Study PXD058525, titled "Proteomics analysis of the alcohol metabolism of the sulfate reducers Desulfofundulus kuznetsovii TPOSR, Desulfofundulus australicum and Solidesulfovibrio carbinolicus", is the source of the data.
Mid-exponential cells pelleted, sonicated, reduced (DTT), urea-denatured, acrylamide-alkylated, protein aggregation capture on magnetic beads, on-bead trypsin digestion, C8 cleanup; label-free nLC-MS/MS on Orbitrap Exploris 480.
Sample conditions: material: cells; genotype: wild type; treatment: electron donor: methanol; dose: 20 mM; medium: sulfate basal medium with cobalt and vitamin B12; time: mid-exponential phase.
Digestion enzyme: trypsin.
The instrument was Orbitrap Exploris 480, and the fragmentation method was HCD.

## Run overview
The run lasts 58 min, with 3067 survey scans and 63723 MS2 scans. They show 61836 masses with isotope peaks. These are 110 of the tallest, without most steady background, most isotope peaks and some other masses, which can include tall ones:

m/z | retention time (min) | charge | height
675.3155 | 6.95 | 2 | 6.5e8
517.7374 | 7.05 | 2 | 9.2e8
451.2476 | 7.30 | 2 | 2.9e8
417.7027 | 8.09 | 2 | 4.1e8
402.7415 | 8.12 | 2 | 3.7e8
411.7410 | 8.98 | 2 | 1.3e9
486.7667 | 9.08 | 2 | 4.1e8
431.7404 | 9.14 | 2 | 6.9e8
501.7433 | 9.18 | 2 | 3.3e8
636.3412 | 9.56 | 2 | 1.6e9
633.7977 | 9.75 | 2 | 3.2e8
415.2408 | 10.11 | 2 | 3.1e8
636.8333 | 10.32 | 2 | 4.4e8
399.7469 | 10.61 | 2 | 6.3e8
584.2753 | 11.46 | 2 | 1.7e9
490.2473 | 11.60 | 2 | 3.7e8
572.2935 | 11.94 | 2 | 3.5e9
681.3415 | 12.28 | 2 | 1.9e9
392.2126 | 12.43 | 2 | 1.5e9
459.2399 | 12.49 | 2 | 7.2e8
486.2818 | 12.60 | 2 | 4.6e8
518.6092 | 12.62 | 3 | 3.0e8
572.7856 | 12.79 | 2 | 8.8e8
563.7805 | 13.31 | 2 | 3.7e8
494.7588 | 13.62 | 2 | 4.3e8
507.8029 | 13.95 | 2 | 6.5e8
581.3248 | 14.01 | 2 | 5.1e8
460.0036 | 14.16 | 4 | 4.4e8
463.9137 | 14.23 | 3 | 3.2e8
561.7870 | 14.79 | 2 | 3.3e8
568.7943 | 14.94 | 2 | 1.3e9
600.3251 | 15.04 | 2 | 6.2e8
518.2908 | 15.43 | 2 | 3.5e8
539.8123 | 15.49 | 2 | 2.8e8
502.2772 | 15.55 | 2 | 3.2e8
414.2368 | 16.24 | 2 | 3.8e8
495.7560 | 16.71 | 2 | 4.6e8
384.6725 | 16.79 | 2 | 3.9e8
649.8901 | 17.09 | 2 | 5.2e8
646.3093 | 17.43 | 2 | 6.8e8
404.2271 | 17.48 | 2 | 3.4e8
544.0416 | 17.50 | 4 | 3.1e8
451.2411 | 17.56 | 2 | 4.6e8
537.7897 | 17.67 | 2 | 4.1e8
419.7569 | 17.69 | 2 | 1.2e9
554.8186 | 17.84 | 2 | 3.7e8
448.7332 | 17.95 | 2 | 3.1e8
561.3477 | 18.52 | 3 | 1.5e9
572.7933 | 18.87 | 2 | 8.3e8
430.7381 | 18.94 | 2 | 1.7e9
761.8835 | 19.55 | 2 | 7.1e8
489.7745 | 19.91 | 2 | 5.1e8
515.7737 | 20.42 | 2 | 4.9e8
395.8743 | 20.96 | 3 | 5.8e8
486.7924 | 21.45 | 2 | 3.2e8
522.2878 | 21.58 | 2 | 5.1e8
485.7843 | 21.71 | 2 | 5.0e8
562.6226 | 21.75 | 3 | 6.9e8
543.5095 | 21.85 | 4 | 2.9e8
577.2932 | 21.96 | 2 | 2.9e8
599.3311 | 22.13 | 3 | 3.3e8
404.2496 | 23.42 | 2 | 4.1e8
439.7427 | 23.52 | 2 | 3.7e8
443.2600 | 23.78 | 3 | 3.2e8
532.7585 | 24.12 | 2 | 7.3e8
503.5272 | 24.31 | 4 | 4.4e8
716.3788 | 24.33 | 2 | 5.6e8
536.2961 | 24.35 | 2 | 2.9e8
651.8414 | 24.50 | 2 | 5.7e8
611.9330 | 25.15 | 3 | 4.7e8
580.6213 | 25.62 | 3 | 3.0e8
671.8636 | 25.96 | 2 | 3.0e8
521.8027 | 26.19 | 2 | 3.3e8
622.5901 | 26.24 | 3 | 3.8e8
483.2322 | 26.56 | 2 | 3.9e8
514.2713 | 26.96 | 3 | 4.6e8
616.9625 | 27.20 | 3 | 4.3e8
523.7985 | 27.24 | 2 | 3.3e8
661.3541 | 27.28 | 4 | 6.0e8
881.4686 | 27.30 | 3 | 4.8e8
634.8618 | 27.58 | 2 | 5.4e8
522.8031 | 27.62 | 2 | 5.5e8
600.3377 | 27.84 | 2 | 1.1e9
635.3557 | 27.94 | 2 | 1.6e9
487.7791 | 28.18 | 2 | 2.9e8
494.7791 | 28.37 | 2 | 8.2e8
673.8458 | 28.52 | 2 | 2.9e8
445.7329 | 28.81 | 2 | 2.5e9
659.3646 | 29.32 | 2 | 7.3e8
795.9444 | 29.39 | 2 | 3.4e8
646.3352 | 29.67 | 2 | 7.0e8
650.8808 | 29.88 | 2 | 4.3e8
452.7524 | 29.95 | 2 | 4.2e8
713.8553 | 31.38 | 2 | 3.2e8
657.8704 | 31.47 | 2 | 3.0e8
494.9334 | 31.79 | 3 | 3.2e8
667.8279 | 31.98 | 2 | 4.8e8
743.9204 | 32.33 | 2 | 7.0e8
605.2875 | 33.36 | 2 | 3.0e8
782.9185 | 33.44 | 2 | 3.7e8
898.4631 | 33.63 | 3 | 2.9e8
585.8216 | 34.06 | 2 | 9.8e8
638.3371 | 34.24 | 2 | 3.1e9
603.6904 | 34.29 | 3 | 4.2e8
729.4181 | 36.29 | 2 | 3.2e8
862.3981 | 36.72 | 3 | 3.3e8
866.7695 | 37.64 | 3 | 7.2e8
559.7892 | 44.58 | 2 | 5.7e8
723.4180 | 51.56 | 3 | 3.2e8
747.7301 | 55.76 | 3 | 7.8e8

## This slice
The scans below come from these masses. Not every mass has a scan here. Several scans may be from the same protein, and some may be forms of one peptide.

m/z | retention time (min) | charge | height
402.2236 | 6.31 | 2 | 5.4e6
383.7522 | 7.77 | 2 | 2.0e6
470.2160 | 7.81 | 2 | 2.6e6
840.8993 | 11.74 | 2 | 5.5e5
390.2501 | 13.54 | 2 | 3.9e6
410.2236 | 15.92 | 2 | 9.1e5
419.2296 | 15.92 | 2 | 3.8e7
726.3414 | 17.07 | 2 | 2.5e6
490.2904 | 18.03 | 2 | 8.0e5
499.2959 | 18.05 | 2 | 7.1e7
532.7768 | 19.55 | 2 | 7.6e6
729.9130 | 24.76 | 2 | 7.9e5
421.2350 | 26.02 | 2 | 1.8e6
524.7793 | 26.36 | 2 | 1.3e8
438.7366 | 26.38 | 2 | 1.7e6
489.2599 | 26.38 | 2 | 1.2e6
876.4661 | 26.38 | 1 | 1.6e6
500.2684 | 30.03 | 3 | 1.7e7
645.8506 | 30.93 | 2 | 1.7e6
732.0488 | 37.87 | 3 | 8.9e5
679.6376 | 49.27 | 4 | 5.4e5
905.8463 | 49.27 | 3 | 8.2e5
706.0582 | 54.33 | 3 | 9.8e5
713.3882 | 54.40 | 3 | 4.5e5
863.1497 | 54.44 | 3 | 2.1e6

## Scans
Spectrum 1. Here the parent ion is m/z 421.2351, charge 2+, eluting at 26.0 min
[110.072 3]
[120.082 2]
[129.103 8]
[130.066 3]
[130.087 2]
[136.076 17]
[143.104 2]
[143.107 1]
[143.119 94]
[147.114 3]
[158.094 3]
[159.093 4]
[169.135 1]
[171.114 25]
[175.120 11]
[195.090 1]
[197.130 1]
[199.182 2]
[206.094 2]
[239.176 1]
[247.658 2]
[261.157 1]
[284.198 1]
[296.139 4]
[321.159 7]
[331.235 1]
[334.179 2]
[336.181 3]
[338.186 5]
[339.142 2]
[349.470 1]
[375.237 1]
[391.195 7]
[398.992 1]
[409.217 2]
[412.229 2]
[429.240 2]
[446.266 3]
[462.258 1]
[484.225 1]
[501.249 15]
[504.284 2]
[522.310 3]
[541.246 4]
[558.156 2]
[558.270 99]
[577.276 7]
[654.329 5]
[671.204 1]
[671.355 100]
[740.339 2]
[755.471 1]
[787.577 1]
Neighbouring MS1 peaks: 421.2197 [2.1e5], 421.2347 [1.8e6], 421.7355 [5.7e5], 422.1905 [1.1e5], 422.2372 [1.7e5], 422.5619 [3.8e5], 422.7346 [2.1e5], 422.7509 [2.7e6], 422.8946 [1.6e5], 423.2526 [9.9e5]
Candidate: GILGYYR
Match probability: 0.99
Source protein: GAF domain-containing protein (C3Y92_08350, A0A4P6HMN4, Solidesulfovibrio carbinolicus)
Assigned peaks: 136.076 imm. Y, 143.119 a2, 158.094 y1-NH3, 171.114 b2, 175.120 y1, 284.198 b3, 321.159 y2-NH3, 334.179 int. LGY, 336.181 y5²⁺, 338.186 y2, 412.229 prec-H2O²⁺, 484.225 y3-NH3, 501.249 y3, 504.284 b5, 541.246 y4-NH3, 558.270 y4, 654.329 y5-NH3, 671.355 y5

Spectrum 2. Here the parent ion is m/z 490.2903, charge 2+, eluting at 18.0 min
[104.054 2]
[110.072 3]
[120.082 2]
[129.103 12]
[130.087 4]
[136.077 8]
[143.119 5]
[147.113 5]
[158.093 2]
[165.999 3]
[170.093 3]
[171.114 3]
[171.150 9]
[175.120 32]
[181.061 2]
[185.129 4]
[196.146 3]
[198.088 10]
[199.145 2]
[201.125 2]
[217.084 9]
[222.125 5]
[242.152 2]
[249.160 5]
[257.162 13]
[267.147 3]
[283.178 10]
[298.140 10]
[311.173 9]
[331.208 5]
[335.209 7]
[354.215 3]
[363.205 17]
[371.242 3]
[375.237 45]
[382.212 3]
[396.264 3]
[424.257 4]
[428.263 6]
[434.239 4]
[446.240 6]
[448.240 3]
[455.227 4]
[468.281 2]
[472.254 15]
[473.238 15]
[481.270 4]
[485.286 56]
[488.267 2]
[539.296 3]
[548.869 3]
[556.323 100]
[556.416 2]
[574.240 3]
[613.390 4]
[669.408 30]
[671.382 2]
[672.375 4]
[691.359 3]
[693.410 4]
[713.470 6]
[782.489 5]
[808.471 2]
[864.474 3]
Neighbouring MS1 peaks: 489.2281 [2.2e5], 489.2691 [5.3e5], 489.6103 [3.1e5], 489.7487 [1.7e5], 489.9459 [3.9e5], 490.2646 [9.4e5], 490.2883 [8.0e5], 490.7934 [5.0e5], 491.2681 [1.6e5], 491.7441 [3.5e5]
Candidate: GT[-18.0106]GIIAGGPVR
Match probability: 0.85
Source protein: Small ribosomal subunit protein uS5 (rpsE, A0A4P6HNS7, Solidesulfovibrio carbinolicus)
Assigned peaks: 143.119 int. GI-CO, 158.093 y1-NH3, 170.093 a3, 171.114 int. GI, 175.120 y1, 185.129 int. IA, 198.088 b3, 242.152 int. IAG, 257.162 y2-NH3, 283.178 a4, 311.173 b4, 335.209 y7²⁺, 354.215 y3-NH3, 371.242 y3, 396.264 a5, 424.257 b5, 428.263 y4, 485.286 y5, 539.296 y6-NH3, 556.323 y6, 669.408 y7, 782.489 y8

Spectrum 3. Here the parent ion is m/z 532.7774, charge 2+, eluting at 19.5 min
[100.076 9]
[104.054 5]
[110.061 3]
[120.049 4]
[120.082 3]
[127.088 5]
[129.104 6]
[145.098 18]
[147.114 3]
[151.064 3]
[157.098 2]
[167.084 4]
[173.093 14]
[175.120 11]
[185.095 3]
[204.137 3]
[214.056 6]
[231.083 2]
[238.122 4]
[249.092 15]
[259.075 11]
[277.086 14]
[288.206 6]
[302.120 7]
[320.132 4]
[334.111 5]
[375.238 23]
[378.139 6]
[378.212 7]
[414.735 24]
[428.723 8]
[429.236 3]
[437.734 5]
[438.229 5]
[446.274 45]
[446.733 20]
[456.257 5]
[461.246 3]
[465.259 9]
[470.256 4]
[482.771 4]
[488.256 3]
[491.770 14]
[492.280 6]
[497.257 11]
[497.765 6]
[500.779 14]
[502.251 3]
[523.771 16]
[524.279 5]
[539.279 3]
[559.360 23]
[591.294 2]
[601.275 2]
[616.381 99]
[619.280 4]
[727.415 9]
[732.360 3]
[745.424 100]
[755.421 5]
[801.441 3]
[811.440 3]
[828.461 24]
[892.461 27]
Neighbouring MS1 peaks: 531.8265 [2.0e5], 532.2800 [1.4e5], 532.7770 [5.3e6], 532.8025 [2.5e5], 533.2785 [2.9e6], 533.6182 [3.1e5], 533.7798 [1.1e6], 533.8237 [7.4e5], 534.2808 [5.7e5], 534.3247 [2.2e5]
Candidate: ATM[+15.9949]EGLASLR
Match probability: 0.99
Source protein: Small ribosomal subunit protein uS5 (rpsE, A0A4P6HNS7, Solidesulfovibrio carbinolicus)
Assigned peaks: 104.054 imm. M, 145.098 a2, 173.093 b2, 175.120 y1, 231.083 int. TM[+15.9949]-H2O, 249.092 int. TM[+15.9949], 259.075 int. M[+15.9949]E-H2O, 277.086 int. M[+15.9949]E, 288.206 y2, 302.120 b3-H2O, 320.132 b3, 334.111 int. M[+15.9949]EG, 375.238 y3, 414.735 y8-CH4SO²⁺, 446.274 y4, 446.733 y8²⁺, 465.259 y9-CH4SO²⁺, 488.256 y9-H2O²⁺, 497.257 y9²⁺, 500.779 prec-CH4SO²⁺, 523.771 prec-H2O²⁺, 559.360 y5, 616.381 y6, 619.280 b6, 727.415 y7-H2O, 745.424 y7, 828.461 y8-CH4SO, 892.461 y8

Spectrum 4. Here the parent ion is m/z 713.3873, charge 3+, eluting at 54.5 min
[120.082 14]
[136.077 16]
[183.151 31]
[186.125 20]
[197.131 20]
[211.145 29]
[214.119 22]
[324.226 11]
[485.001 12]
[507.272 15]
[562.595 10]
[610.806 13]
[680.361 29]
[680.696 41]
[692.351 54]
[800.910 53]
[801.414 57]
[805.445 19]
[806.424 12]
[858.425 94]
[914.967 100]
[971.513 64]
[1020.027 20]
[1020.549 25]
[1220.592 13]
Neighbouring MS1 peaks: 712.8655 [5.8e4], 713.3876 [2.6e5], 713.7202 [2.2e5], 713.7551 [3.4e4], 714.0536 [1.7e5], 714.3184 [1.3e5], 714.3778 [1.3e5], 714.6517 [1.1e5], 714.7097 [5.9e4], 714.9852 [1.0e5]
Candidate: VPLLDGTLPYEILGQFGAGR, carrying a sodium ion in place of a proton (+21.982 Da) at an undetermined site
Match probability: 0.40
Source protein: Small ribosomal subunit protein uS5 (rpsE, A0A4P6HNS7, Solidesulfovibrio carbinolicus), if the peptide is right
Assigned peaks: 120.082 imm. F, 136.077 imm. Y, 183.151 int. PL-CO, 197.131 b2, 211.145 int. PL, 507.272 y5, 680.361 y19³⁺, 680.696 y19³⁺ isotope, 692.351 y7, 800.910 y15²⁺, 801.414 y15²⁺ isotope, 805.445 y8, 858.425 y16²⁺, 914.967 y17²⁺, 971.513 y18²⁺, 1020.027 y19²⁺

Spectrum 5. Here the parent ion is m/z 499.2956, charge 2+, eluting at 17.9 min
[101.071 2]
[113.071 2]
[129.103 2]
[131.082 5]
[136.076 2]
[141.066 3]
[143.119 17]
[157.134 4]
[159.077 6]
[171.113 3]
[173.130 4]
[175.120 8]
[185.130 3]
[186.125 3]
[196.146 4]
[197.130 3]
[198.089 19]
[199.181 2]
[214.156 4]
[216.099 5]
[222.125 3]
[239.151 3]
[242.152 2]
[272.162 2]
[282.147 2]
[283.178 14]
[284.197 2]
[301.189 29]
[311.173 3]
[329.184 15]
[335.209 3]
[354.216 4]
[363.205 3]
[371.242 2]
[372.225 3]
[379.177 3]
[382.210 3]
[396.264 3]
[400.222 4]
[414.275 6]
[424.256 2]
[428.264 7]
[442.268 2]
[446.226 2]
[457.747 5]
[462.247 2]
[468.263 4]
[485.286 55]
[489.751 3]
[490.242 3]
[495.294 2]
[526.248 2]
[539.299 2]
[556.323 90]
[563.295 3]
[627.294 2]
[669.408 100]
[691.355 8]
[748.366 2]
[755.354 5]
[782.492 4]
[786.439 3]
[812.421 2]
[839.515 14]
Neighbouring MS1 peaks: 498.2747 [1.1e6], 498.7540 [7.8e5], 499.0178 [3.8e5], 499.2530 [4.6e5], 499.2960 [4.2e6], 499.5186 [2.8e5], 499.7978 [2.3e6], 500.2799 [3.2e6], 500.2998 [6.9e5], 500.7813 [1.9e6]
Against scan 2, this peptide measures about 18.01 Da heavier. Shared peaks include that scan's y1, y3, y4, y5, y6, y7, y7²⁺ and y8. Shifted by that mass: scan 2's b3 to 216.099, b4 to 329.184, b5 to 442.268.
Candidate: GTGIIAGGPVR
Match probability: 0.99
Source protein: Small ribosomal subunit protein uS5 (rpsE, A0A4P6HNS7, Solidesulfovibrio carbinolicus)
Assigned peaks: 131.082 a2, 141.066 b2-H2O, 143.119 int. GI-CO, 157.134 int. IA-CO, 159.077 b2, 171.113 int. GI, 175.120 y1, 185.130 int. IA, 197.130 int. PV, 198.089 b3-H2O, 216.099 b3, 272.162 int. TGI, 284.197 int. GII, 301.189 a4, 311.173 b4-H2O, 329.184 b4, 335.209 y7²⁺, 354.216 y3-NH3, 371.242 y3, 414.275 a5, 424.256 b5-H2O, 428.264 y4, 442.268 b5, 468.263 y5-NH3, 485.286 y5, 495.294 b6-H2O, 539.299 y6-NH3, 556.323 y6, 669.408 y7, 782.492 y8, 839.515 y9
Likely also present: QLGATFGM[+15.9949]R, charge 2, m/z 498.75; its peaks: 242.152 b2, 379.177 y3, 526.248 y4, 627.294 y5, 755.354 y7

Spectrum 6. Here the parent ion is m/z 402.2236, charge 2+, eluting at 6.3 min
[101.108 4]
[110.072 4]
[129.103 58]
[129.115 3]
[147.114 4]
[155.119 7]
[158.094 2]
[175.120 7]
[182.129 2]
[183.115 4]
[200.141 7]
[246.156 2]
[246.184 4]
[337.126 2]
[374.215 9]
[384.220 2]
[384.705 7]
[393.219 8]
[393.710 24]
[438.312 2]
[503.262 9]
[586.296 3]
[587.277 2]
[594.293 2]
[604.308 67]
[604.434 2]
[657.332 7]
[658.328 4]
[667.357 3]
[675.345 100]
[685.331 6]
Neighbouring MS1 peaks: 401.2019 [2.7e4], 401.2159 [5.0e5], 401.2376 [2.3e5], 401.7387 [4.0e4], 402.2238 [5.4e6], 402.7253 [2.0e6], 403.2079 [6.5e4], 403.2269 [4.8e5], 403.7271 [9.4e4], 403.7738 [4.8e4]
Candidate: KATEQAR
Match probability: 0.99
Source protein: Small ribosomal subunit protein uS5 (rpsE, A0A4P6HNS7, Solidesulfovibrio carbinolicus)
Assigned peaks: 101.108 a1, 129.115 imm. R, 158.094 y1-NH3, 175.120 y1, 182.129 b2-H2O, 183.115 b2-NH3, 200.141 b2, 246.156 y2, 374.215 y3, 393.219 prec-H2O²⁺, 393.710 prec-NH3²⁺, 503.262 y4, 586.296 y5-H2O, 587.277 y5-NH3, 604.308 y5, 657.332 y6-H2O, 675.345 y6

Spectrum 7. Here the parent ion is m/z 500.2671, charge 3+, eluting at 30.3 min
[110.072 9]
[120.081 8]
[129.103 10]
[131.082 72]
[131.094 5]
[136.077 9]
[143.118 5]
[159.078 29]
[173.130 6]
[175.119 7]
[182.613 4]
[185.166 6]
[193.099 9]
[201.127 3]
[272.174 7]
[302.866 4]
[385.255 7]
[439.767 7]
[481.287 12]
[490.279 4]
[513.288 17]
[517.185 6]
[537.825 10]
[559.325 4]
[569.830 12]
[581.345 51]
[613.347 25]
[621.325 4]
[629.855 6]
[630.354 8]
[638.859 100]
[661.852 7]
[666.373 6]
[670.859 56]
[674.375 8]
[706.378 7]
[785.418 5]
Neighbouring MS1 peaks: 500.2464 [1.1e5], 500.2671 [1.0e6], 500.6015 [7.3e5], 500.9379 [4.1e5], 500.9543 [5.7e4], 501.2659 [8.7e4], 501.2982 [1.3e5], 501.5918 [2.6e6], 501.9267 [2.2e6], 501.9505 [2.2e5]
Candidate: not identified

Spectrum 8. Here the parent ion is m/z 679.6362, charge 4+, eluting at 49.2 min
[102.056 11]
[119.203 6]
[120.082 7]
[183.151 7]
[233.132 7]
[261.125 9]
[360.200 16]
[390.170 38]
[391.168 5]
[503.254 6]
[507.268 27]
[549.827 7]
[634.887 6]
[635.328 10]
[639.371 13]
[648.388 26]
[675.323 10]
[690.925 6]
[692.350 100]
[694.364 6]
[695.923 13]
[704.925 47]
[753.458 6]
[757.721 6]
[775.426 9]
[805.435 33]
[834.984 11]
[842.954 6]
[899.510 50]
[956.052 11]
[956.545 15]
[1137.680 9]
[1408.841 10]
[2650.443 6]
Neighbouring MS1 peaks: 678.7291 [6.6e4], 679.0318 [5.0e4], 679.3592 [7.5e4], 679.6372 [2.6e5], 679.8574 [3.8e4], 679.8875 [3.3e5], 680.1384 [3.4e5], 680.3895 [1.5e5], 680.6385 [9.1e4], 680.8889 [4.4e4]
Candidate: KAMIRVPLLDGTLPYEILGQFGAGR
Match probability: 0.90
Source protein: Small ribosomal subunit protein uS5 (rpsE, A0A4P6HNS7, Solidesulfovibrio carbinolicus)
Assigned peaks: 102.056 imm. E, 120.082 imm. F, 261.125 int. PY, 360.200 y4, 390.170 int. PYE, 503.254 int. LPYE, 507.268 y5, 635.328 y6, 639.371 b12-H2O²⁺, 648.388 b12²⁺, 675.323 y7-NH3, 692.350 y7, 695.923 b13-H2O²⁺, 704.925 b13²⁺, 753.458 b14²⁺, 805.435 y8, 834.984 b15²⁺, 899.510 b16²⁺, 956.052 b17²⁺, 956.545 b17²⁺ isotope, 1137.680 b10, 1408.841 b13

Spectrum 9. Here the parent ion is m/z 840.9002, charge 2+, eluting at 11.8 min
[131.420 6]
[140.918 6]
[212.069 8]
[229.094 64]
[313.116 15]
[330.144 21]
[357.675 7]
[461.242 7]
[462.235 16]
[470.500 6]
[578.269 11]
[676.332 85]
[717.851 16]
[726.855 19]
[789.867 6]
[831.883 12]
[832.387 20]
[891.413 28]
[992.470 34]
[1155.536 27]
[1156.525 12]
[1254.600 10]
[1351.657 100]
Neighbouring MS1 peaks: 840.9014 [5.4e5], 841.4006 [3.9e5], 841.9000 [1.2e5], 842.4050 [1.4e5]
Candidate: NNTPVYTGEKDEASR
Match probability: 0.99
Source protein: GAF domain-containing protein (C3Y92_08350, A0A4P6HMN4, Solidesulfovibrio carbinolicus)
Assigned peaks: 212.069 b2-NH3, 229.094 b2, 313.116 b3-NH3, 330.144 b3, 461.242 int. TPVY, 462.235 y4, 578.269 y10²⁺, 676.332 y12²⁺, 717.851 y13-H2O²⁺, 726.855 y13²⁺, 832.387 prec-NH3²⁺, 992.470 y9, 1155.536 y10, 1254.600 y11, 1351.657 y12

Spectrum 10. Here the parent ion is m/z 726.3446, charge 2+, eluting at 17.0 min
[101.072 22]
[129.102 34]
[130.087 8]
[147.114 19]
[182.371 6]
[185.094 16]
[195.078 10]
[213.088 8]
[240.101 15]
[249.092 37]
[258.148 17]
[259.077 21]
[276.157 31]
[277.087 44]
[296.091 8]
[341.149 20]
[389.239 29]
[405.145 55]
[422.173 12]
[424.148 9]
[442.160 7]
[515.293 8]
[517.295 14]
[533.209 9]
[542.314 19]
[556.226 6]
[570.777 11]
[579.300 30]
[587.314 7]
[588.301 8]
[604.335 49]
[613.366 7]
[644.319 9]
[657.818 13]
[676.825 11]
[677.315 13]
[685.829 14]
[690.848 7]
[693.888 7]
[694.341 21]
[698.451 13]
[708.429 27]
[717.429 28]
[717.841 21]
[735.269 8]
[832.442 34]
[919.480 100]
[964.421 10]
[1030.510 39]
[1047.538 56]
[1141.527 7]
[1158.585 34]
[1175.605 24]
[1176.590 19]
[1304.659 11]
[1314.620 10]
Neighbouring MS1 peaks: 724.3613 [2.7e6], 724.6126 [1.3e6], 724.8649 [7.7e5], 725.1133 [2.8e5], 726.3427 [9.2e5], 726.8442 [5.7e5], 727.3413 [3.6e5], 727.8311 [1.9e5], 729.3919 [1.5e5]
Candidate: M[+15.9949]EQQSDLSQIEK
Match probability: 0.99
Source protein: Small ribosomal subunit protein uS5 (rpsE, A0A4P6HNS7, Solidesulfovibrio carbinolicus)
Assigned peaks: 101.072 imm. Q, 129.102 y1-H2O, 130.087 y1-NH3, 147.114 y1, 213.088 b2-CH4SO, 249.092 a2, 258.148 y2-H2O, 259.077 b2-H2O, 276.157 y2, 277.087 b2, 341.149 b3-CH4SO, 389.239 y3, 405.145 b3, 517.295 y4, 533.209 b4, 579.300 y10-H2O²⁺, 587.314 y5-NH3, 588.301 y10²⁺, 604.335 y5, 644.319 y11-NH3²⁺, 694.341 prec-CH4SO²⁺, 717.429 y6, 717.841 prec-NH3²⁺, 735.269 b6, 832.442 y7, 919.480 y8, 1030.510 y9-NH3, 1047.538 y9, 1158.585 y10-NH3, 1175.605 y10, 1304.659 y11

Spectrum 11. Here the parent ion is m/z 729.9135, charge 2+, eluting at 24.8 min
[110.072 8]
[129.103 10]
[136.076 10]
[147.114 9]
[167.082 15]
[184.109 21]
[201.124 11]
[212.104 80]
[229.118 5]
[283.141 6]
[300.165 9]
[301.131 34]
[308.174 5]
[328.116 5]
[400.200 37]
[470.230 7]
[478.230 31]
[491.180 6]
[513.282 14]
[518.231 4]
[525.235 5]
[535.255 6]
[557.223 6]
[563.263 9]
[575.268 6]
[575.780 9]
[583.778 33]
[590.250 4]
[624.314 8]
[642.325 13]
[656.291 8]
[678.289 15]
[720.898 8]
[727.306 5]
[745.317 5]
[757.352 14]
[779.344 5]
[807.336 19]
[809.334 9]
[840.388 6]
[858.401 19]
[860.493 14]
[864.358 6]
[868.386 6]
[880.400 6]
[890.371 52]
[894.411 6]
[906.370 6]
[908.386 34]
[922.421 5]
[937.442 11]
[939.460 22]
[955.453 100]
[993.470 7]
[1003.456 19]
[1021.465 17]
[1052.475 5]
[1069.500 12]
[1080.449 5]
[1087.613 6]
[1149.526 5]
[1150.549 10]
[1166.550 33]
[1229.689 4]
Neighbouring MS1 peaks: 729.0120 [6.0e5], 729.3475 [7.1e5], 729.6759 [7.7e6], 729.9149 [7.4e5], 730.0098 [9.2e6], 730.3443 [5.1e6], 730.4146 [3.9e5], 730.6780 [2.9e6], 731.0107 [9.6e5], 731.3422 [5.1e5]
Candidate: not identified

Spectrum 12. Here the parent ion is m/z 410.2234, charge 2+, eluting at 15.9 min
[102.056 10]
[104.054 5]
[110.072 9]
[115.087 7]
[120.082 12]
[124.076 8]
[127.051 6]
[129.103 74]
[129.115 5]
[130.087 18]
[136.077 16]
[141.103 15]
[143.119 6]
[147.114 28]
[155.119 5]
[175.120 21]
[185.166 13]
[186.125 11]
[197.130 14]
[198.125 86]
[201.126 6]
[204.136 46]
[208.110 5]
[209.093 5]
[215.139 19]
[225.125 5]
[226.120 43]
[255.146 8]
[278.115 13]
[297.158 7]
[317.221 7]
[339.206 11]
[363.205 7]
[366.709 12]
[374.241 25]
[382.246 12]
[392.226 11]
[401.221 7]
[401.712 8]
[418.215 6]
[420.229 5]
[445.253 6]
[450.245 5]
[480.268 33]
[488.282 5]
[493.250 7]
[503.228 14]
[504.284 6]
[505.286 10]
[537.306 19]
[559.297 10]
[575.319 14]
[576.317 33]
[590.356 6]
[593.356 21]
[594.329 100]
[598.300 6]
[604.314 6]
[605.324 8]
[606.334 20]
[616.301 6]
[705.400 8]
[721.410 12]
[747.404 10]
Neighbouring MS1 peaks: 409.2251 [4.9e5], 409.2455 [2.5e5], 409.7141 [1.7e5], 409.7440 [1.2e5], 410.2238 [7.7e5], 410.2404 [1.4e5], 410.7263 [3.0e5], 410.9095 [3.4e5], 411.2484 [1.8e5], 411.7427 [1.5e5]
Candidate: GS[-18.0106]VGYGLGK
Match probability: 0.85
Source protein: Small ribosomal subunit protein uS5 (rpsE, A0A4P6HNS7, Solidesulfovibrio carbinolicus)
Assigned peaks: 127.051 b2, 129.103 y1-H2O, 130.087 y1-NH3, 136.077 imm. Y, 147.114 y1, 186.125 y2-H2O, 198.125 a3, 204.136 y2, 208.110 b3-H2O, 226.120 b3, 278.115 int. GYG, 317.221 y3, 374.241 y4, 401.221 prec-H2O²⁺, 401.712 prec-NH3²⁺, 503.228 b6, 537.306 y5, 594.329 y6, 598.300 b7-H2O

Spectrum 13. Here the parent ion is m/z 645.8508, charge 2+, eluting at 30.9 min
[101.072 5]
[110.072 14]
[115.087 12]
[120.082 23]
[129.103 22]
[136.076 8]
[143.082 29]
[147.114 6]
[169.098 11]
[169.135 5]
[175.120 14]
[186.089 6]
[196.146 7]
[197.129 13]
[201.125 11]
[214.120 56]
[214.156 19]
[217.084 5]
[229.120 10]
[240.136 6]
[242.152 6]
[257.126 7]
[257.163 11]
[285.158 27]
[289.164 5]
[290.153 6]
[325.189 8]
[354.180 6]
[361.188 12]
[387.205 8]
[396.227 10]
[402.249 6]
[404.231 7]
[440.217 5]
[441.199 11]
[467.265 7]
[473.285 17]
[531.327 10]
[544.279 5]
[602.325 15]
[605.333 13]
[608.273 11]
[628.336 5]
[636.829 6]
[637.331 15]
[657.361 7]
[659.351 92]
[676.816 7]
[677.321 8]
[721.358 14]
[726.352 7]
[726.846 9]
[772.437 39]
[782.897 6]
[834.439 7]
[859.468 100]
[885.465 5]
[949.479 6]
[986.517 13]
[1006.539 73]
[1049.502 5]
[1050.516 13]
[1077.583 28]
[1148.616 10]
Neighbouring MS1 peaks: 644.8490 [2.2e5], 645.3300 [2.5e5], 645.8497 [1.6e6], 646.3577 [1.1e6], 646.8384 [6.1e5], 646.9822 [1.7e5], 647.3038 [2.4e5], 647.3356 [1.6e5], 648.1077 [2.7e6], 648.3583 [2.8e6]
Candidate: AAAAFSLGEALNR
Match probability: 0.99
Source protein: GAF domain-containing protein (C3Y92_08350, A0A4P6HMN4, Solidesulfovibrio carbinolicus)
Assigned peaks: 115.087 a2, 120.082 imm. F, 143.082 b2, 175.120 y1, 201.125 int. SL, 214.120 b3, 257.163 a4, 285.158 b4, 289.164 y2, 290.153 int. AAF, 361.188 int. AAAF, 402.249 y3, 473.285 y4, 602.325 y5, 637.331 prec-NH3²⁺, 659.351 y6, 772.437 y7, 859.468 y8, 1006.539 y9, 1077.583 y10, 1148.616 y11
Likely also present: QITDLLDAAGM[+15.9949]K, charge 2, m/z 646.33; its peaks: 147.114 y1, 242.152 b2, 608.273 y6, 721.358 y7, 834.439 y8, 949.479 y9, 1050.516 y10

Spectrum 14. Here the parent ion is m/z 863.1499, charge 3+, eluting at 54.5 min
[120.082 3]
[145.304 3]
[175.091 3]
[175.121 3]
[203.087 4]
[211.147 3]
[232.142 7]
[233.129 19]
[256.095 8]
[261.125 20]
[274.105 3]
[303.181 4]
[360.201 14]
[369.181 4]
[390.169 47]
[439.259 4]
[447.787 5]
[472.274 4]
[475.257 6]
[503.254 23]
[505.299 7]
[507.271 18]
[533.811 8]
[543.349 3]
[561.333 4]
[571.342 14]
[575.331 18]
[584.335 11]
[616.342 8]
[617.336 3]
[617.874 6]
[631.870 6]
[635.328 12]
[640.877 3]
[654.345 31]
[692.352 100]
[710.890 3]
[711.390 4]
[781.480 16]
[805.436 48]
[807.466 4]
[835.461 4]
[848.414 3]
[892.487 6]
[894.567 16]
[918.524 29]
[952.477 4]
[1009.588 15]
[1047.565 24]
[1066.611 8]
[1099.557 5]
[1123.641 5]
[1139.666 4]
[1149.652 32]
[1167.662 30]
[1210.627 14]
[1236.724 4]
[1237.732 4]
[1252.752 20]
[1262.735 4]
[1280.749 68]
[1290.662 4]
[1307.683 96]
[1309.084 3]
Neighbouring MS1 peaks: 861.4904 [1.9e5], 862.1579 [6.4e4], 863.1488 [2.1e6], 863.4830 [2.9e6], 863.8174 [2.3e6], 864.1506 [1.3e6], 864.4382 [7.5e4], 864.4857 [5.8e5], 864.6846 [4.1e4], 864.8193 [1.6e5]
Against scan 8, the neutral mass is about 128.09 Da lighter. Recurring here: scan 8's y4, y5, y6, y7 and y8. Shifted by that mass, divided by the ion's charge: scan 8's b10 to 1009.588 (b9 here), b12²⁺ to 584.335 (b11²⁺ here), b13 to 1280.749 (b12 here), b13²⁺ to 640.877 (b12²⁺ here), b16²⁺ to 835.461 (b15²⁺ here).
Candidate: AMIRVPLLDGTLPYEILGQFGAGR
Match probability: 0.99
Source protein: Small ribosomal subunit protein uS5 (rpsE, A0A4P6HNS7, Solidesulfovibrio carbinolicus)
Assigned peaks: 120.082 imm. F, 175.091 a2, 175.121 y1, 203.087 b2, 211.147 int. PL, 232.142 y2, 233.129 int. PY-CO, 256.095 int. DGT-H2O, 261.125 int. PY, 274.105 int. DGT, 303.181 y3, 360.201 y4, 390.169 int. PYE, 439.259 int. PLLD, 447.787 b8²⁺, 472.274 b4, 475.257 int. TLPY, 503.254 int. LPYE, 505.299 b9²⁺, 507.271 y5, 533.811 b10²⁺, 543.349 a5, 571.342 b5, 575.331 b11-H2O²⁺, 584.335 b11²⁺, 616.342 int. PYEIL, 631.870 b12-H2O²⁺, 635.328 y6, 640.877 b12²⁺, 654.345 y12²⁺, 692.352 y7, 710.890 y13²⁺, 711.390 y13²⁺ isotope, 781.480 b7, 805.436 y8, 835.461 b15²⁺, 894.567 b8, 918.524 y9, 1009.588 b9, 1047.565 y10, 1066.611 b10, 1139.666 a11, 1149.652 b11-H2O, 1167.662 b11, 1210.627 y11, 1252.752 a12, 1262.735 b12-H2O, 1280.749 b12, 1290.662 y12-NH3, 1307.683 y12

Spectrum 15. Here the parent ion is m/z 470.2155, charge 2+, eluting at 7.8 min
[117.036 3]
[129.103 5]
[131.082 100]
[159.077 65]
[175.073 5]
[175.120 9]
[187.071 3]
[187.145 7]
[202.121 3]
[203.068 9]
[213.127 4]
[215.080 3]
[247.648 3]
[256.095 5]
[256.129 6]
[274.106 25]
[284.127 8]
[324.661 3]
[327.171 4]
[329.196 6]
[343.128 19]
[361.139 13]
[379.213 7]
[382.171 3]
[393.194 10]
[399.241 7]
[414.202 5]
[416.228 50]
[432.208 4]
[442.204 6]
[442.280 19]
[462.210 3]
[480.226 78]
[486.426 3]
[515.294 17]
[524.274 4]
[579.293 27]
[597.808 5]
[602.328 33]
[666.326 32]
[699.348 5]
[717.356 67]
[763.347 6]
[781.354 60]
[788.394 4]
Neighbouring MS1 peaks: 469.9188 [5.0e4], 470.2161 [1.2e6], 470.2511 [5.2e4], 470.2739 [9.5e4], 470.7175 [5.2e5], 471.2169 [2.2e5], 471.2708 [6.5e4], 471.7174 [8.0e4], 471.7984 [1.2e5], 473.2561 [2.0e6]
Candidate: SADSVSAM[+15.9949]R
Match probability: 0.99
Source protein: Small ribosomal subunit protein uS5 (rpsE, A0A4P6HNS7, Solidesulfovibrio carbinolicus)
Assigned peaks: 131.082 a2, 159.077 b2, 175.073 int. DS-CO, 175.120 y1, 187.071 int. AD, 203.068 int. DS, 256.095 b3-H2O, 274.106 b3, 324.661 y6-H2O²⁺, 329.196 y3-CH4SO, 343.128 b4-H2O, 361.139 b4, 382.171 y7-H2O²⁺, 393.194 y3, 416.228 y4-CH4SO, 462.210 y4-H2O, 480.226 y4, 515.294 y5-CH4SO, 579.293 y5, 602.328 y6-CH4SO, 666.326 y6, 717.356 y7-CH4SO, 763.347 y7-H2O, 781.354 y7, 788.394 y8-CH4SO

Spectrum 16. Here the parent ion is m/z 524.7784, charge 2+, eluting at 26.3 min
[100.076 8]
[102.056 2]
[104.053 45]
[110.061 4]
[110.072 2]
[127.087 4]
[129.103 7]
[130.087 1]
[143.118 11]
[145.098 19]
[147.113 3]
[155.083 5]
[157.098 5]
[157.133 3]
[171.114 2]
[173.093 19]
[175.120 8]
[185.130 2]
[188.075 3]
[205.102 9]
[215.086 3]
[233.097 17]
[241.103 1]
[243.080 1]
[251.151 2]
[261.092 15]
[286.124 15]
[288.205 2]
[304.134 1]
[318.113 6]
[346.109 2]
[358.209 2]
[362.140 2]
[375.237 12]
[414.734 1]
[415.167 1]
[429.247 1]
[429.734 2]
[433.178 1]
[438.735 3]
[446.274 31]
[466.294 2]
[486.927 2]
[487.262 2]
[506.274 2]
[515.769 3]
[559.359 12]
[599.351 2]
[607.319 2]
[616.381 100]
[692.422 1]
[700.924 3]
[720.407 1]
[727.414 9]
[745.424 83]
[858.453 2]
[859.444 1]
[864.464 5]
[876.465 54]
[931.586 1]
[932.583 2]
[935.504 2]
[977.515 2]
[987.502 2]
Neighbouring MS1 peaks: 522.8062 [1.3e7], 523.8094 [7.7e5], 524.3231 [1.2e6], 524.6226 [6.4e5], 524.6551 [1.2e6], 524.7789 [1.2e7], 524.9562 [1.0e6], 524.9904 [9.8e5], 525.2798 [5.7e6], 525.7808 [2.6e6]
Relative to scan 3, the neutral mass is about 16.00 Da lighter. Recurring here: scan 3's b2, y1, y2, y3, y4, y5, y6 and y7. Shifted by that mass, divided by the ion's charge: that scan's b3 to 304.134, y8 to 876.465, y8²⁺ to 438.735.
Candidate: ATMEGLASLR
Match probability: 0.99
Source protein: Small ribosomal subunit protein uS5 (rpsE, A0A4P6HNS7, Solidesulfovibrio carbinolicus)
Assigned peaks: 102.056 imm. E, 104.053 imm. M, 143.118 int. GL-CO, 145.098 a2, 155.083 b2-H2O, 157.133 int. LA-CO, 171.114 int. GL, 173.093 b2, 175.120 y1, 185.130 int. LA, 205.102 int. TM-CO, 215.086 int. TM-H2O, 233.097 int. TM, 243.080 int. ME-H2O, 261.092 int. ME, 286.124 b3-H2O, 288.205 y2, 304.134 b3, 318.113 int. MEG, 358.209 y3-NH3, 362.140 int. TME, 375.237 y3, 415.167 b4-H2O, 429.247 y4-NH3, 429.734 y8-H2O²⁺, 433.178 b4, 438.735 y8²⁺, 446.274 y4, 515.769 prec-H2O²⁺, 559.359 y5, 599.351 y6-NH3, 616.381 y6, 727.414 y7-H2O, 745.424 y7, 858.453 y8-H2O, 859.444 y8-NH3, 876.465 y8, 977.515 y9

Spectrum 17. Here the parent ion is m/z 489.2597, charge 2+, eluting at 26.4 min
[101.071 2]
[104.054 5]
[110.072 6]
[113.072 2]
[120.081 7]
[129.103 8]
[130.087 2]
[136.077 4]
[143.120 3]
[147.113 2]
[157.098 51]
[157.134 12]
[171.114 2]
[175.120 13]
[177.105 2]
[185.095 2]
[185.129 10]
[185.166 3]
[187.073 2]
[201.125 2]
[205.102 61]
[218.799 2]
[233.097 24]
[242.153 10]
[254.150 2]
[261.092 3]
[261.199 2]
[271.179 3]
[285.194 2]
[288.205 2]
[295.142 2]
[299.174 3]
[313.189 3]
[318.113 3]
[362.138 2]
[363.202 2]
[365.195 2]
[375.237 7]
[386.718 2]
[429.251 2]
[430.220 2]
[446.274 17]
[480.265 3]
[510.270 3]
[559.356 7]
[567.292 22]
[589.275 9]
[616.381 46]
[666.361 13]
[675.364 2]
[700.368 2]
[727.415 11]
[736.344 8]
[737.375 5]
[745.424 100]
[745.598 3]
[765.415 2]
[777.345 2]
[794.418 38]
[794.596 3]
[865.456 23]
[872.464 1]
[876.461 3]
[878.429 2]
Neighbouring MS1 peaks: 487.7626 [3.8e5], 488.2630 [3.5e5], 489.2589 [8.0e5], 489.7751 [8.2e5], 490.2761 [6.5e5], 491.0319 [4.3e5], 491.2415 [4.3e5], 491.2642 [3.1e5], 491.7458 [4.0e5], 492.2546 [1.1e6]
Compared with scan 16, this peptide measures about 71.04 Da lighter. The two peak together, so the shorter may have broken off the longer in the ion source. Recurring here: that scan's y1, y2, y3, y4, y5, y6, y7 and y8. Shifted by that mass: scan 16's b3 to 233.097 (b2 here), b4 to 362.138 (b3 here).
Candidate: TMEGLASLR
Match probability: 0.99
Source protein: Small ribosomal subunit protein uS5 (rpsE, A0A4P6HNS7, Solidesulfovibrio carbinolicus)
Assigned peaks: 104.054 imm. M, 143.120 int. GL-CO, 157.134 int. LA-CO, 171.114 int. GL, 175.120 y1, 185.129 int. LA, 187.073 int. EG, 201.125 int. SL, 205.102 a2, 233.097 b2, 242.153 int. GLA, 261.092 int. ME, 271.179 y2-NH3, 288.205 y2, 318.113 int. MEG, 362.138 b3, 375.237 y3, 429.251 y4-NH3, 430.220 y8-NH3²⁺, 446.274 y4, 559.356 y5, 616.381 y6, 727.415 y7-H2O, 745.424 y7, 876.461 y8

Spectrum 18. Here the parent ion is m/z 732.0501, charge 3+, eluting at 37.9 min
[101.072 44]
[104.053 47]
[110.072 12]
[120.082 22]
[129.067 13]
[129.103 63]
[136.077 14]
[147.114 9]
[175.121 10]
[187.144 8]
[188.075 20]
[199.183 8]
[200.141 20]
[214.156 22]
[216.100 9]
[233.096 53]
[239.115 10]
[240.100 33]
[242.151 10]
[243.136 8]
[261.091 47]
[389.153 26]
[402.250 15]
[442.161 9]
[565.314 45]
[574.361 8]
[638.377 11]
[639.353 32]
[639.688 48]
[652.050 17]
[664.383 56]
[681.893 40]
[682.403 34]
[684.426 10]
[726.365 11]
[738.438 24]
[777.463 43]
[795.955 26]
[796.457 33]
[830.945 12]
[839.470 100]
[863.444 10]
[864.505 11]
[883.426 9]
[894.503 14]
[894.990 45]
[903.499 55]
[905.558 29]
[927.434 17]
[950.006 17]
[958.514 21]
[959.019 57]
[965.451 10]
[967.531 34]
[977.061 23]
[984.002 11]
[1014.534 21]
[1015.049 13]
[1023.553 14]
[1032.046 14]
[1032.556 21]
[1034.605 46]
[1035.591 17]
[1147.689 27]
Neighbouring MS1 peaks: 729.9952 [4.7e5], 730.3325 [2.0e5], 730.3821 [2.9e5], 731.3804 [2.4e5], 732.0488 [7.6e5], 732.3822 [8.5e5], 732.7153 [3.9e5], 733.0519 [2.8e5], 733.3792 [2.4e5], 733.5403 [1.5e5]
Candidate: MEQQSDLSQIEKIVYLNR
Match probability: 0.99
Source protein: Small ribosomal subunit protein uS5 (rpsE, A0A4P6HNS7, Solidesulfovibrio carbinolicus)
Assigned peaks: 101.072 imm. Q, 104.053 imm. M, 136.077 imm. Y, 175.121 y1, 214.156 int. QI-CO, 216.100 int. QS, 233.096 a2, 242.151 int. QI, 243.136 int. IE, 261.091 b2, 389.153 b3, 402.250 y3, 565.314 y4, 638.377 y10²⁺, 664.383 y5, 681.893 y11²⁺, 726.365 prec-NH3³⁺, 738.438 y12²⁺, 777.463 y6, 795.955 y13²⁺, 796.457 y13²⁺ isotope, 830.945 y14-NH3²⁺, 839.470 y14²⁺, 894.503 y15-H2O²⁺, 894.990 y15-NH3²⁺, 903.499 y15²⁺, 905.558 y7, 958.514 y16-H2O²⁺, 959.019 y16-NH3²⁺, 967.531 y16²⁺, 1023.553 y17-NH3²⁺, 1032.046 y17²⁺, 1032.556 y17²⁺ isotope, 1034.605 y8, 1147.689 y9

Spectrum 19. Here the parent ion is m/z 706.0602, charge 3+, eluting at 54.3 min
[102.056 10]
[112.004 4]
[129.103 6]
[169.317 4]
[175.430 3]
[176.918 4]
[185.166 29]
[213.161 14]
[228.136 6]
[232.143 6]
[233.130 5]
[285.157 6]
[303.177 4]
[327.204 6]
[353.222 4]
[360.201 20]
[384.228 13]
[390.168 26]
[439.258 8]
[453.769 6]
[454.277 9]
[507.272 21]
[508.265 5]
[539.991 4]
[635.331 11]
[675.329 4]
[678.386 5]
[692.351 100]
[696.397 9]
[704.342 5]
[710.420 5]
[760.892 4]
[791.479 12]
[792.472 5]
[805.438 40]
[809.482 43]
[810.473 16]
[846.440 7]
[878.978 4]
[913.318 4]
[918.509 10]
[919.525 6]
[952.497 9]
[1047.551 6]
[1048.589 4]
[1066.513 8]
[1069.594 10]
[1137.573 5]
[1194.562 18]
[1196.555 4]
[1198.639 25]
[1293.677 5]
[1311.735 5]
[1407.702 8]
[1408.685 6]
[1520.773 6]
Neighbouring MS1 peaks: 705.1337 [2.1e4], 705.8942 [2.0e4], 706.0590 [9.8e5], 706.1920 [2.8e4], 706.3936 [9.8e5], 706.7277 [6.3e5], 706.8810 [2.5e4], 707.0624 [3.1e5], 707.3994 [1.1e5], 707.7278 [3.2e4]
Against scan 14, this peptide measures about 471.27 Da lighter. The peaks in common include scan 14's y3, y4, y5, y6, y7, y8, y9 and y10. Shifted by that mass: scan 14's b11 to 696.397 (b7 here), b12 to 809.482 (b8 here).
Candidate: VPLLDGTLPYEILGQFGAGR
Match probability: 0.95
Source protein: Small ribosomal subunit protein uS5 (rpsE, A0A4P6HNS7, Solidesulfovibrio carbinolicus)
Assigned peaks: 102.056 imm. E, 232.143 y2, 303.177 y3, 360.201 y4, 390.168 int. PYE, 439.258 int. PLLD, 507.272 y5, 635.331 y6, 675.329 y7-NH3, 678.386 b7-H2O, 692.351 y7, 696.397 b7, 791.479 b8-H2O, 805.438 y8, 809.482 b8, 918.509 y9, 1047.551 y10, 1069.594 b10, 1198.639 b11, 1311.735 b12

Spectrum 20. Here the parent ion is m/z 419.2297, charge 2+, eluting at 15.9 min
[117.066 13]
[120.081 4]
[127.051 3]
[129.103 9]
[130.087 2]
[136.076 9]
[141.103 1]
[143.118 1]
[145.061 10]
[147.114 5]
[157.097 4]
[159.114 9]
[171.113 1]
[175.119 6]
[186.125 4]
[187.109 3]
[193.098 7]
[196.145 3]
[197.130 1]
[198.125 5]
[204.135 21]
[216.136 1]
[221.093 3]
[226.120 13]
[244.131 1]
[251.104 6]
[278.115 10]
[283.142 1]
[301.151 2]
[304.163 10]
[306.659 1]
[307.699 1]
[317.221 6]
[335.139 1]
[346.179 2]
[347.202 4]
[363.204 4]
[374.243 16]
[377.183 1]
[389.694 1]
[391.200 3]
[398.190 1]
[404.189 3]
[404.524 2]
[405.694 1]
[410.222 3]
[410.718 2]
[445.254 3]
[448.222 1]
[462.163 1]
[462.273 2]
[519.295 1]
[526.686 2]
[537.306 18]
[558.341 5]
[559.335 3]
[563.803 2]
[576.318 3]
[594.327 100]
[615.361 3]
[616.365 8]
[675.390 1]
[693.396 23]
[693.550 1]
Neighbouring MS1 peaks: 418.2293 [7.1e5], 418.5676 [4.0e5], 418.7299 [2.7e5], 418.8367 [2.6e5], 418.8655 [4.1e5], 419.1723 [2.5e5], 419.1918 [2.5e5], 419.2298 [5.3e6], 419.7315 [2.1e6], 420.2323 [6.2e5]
Against scan 12, this peptide measures about 18.01 Da heavier. Recurring here: that scan's y1, y2, y3, y4, y5 and y6. Moved by the same mass: that scan's b2 to 145.061, b3 to 244.131.
Candidate: GSVGYGLGK
Match probability: 0.99
Source protein: Small ribosomal subunit protein uS5 (rpsE, A0A4P6HNS7, Solidesulfovibrio carbinolicus)
Assigned peaks: 117.066 a2, 127.051 b2-H2O, 129.103 y1-H2O, 130.087 y1-NH3, 136.076 imm. Y, 143.118 int. GL-CO, 145.061 b2, 147.114 y1, 157.097 int. VG, 171.113 int. GL, 186.125 y2-H2O, 187.109 y2-NH3, 193.098 int. GY-CO, 204.135 y2, 216.136 a3, 221.093 int. GY, 226.120 b3-H2O, 244.131 b3, 278.115 int. GYG, 283.142 b4-H2O, 301.151 b4, 317.221 y3, 347.202 y7²⁺, 374.243 y4, 377.183 int. VGYG, 391.200 int. GYGL, 410.222 prec-H2O²⁺, 410.718 prec-NH3²⁺, 537.306 y5, 594.327 y6, 693.396 y7

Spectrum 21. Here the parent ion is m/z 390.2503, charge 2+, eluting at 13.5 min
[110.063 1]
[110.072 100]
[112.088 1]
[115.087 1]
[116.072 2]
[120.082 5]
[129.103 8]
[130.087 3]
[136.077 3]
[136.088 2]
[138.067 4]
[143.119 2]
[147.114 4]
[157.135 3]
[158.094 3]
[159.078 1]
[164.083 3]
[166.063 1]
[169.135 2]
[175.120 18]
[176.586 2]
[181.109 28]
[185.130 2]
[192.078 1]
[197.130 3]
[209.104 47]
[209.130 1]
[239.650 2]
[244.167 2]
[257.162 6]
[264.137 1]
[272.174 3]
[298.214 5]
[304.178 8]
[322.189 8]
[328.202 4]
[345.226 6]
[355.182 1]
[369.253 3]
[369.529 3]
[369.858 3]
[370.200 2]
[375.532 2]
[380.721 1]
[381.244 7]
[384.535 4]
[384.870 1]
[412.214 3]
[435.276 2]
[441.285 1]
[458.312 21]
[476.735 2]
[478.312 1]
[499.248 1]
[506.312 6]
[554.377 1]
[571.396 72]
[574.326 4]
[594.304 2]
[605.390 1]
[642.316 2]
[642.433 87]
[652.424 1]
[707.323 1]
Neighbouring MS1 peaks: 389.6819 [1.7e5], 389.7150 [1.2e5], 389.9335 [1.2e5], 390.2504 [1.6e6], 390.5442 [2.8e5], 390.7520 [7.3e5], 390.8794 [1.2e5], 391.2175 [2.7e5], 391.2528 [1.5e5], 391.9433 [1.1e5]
Candidate: HAILAVR
Match probability: 0.99
Source protein: GAF domain-containing protein (C3Y92_08350, A0A4P6HMN4, Solidesulfovibrio carbinolicus)
Assigned peaks: 110.072 imm. H, 112.088 imm. R-NH3, 157.135 int. AI-CO, 158.094 y1-NH3, 175.120 y1, 181.109 a2, 185.130 int. AI, 209.104 b2, 257.162 y2-NH3, 298.214 int. AIL, 304.178 b3-H2O, 322.189 b3, 328.202 y3-NH3, 345.226 y3, 369.253 int. AILA, 381.244 prec-H2O²⁺, 435.276 b4, 441.285 y4-NH3, 458.312 y4, 506.312 b5, 571.396 y5, 642.433 y6

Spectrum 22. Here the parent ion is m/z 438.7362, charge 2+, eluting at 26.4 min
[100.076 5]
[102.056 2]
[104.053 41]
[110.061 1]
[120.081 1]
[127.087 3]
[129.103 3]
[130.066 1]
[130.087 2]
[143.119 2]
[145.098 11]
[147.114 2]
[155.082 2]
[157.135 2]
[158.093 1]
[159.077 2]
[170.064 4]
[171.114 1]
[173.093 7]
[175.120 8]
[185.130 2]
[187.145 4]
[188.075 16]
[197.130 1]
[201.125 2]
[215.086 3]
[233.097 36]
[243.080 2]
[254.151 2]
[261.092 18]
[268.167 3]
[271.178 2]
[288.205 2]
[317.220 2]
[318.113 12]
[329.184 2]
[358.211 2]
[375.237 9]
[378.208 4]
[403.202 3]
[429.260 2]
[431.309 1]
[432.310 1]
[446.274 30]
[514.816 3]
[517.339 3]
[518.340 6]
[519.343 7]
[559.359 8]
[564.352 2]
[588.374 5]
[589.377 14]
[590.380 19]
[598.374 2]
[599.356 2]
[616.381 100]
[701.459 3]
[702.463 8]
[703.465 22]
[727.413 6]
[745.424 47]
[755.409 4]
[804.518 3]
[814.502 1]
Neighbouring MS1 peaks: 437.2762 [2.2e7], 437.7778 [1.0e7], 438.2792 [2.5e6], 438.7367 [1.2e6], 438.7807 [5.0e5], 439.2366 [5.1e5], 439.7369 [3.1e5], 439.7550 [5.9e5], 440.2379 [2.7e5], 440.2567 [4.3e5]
Against scan 17, the neutral mass is about 101.05 Da lighter. The two peak together, so the shorter may have broken off the longer in the ion source. The peaks in common include scan 17's y1, y2, y3, y4, y5, y6 and y7. Shifted by that mass: scan 17's b3 to 261.092 (b2 here).
Candidate: MEGLASLR
Match probability: 0.99
Source protein: Small ribosomal subunit protein uS5 (rpsE, A0A4P6HNS7, Solidesulfovibrio carbinolicus)
Assigned peaks: 102.056 imm. E, 104.053 imm. M, 143.119 int. GL-CO, 157.135 int. LA-CO, 158.093 y1-NH3, 159.077 int. AS, 171.114 int. GL, 175.120 y1, 185.130 int. LA, 201.125 int. SL, 233.097 a2, 243.080 b2-H2O, 261.092 b2, 271.178 y2-NH3, 288.205 y2, 318.113 b3, 329.184 int. GLAS, 358.211 y3-NH3, 375.237 y3, 446.274 y4, 559.359 y5, 598.374 y6-H2O, 599.356 y6-NH3, 616.381 y6, 727.413 y7-H2O, 745.424 y7

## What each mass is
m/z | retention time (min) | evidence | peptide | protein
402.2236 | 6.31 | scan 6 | KATEQAR | rpsE
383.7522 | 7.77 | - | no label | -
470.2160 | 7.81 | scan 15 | SADSVSAM[+15.9949]R | rpsE
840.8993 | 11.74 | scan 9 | NNTPVYTGEKDEASR | GAF domain-containing protein (A0A4P6HMN4)
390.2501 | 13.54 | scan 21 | HAILAVR | GAF domain-containing protein (A0A4P6HMN4)
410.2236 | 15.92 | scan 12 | GS[-18.0106]VGYGLGK | rpsE
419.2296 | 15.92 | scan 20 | GSVGYGLGK | rpsE
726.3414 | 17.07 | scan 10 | M[+15.9949]EQQSDLSQIEK | rpsE
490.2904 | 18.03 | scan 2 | GT[-18.0106]GIIAGGPVR | rpsE
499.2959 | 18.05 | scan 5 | GTGIIAGGPVR | rpsE
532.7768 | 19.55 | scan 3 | ATM[+15.9949]EGLASLR | rpsE
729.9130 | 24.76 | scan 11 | no label | -
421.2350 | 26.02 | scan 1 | GILGYYR | GAF domain-containing protein (A0A4P6HMN4)
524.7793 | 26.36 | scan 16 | ATMEGLASLR | rpsE
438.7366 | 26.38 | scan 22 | MEGLASLR | rpsE
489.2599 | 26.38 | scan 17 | TMEGLASLR | rpsE
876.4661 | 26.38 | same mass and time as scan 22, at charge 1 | MEGLASLR | rpsE
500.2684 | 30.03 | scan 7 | no label | -
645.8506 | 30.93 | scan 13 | AAAAFSLGEALNR | GAF domain-containing protein (A0A4P6HMN4)
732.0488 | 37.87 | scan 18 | MEQQSDLSQIEKIVYLNR | rpsE
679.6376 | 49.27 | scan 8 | KAMIRVPLLDGTLPYEILGQFGAGR | rpsE
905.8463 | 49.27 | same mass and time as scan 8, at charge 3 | KAMIRVPLLDGTLPYEILGQFGAGR | rpsE
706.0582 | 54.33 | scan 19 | VPLLDGTLPYEILGQFGAGR | rpsE
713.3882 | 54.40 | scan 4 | VPLLDGTLPYEILGQFGAGR plus a sodium ion in place of a proton (+21.982 Da), site not determined (only a guess) | rpsE, if the peptide is right
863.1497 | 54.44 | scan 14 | AMIRVPLLDGTLPYEILGQFGAGR | rpsE

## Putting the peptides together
- Scans 1, 9, 13 and 21: 4 peptides of GAF domain-containing protein (C3Y92_08350, A0A4P6HMN4, Solidesulfovibrio carbinolicus). These scans cover residues 38-50, 81-87, 189-195 and 235-249 of its 323 residues.
- Scans 2, 3, 5, 6, 8, 10, 12, 14, 15, 16, 17, 18, 19, 20 and 22: 12 peptides of Small ribosomal subunit protein uS5 (rpsE, A0A4P6HNS7, Solidesulfovibrio carbinolicus). These scans cover residues 1-18, 42-50, 60-91, 100-110 and 137-155 of its 164 residues. Scan 4 may belong here too.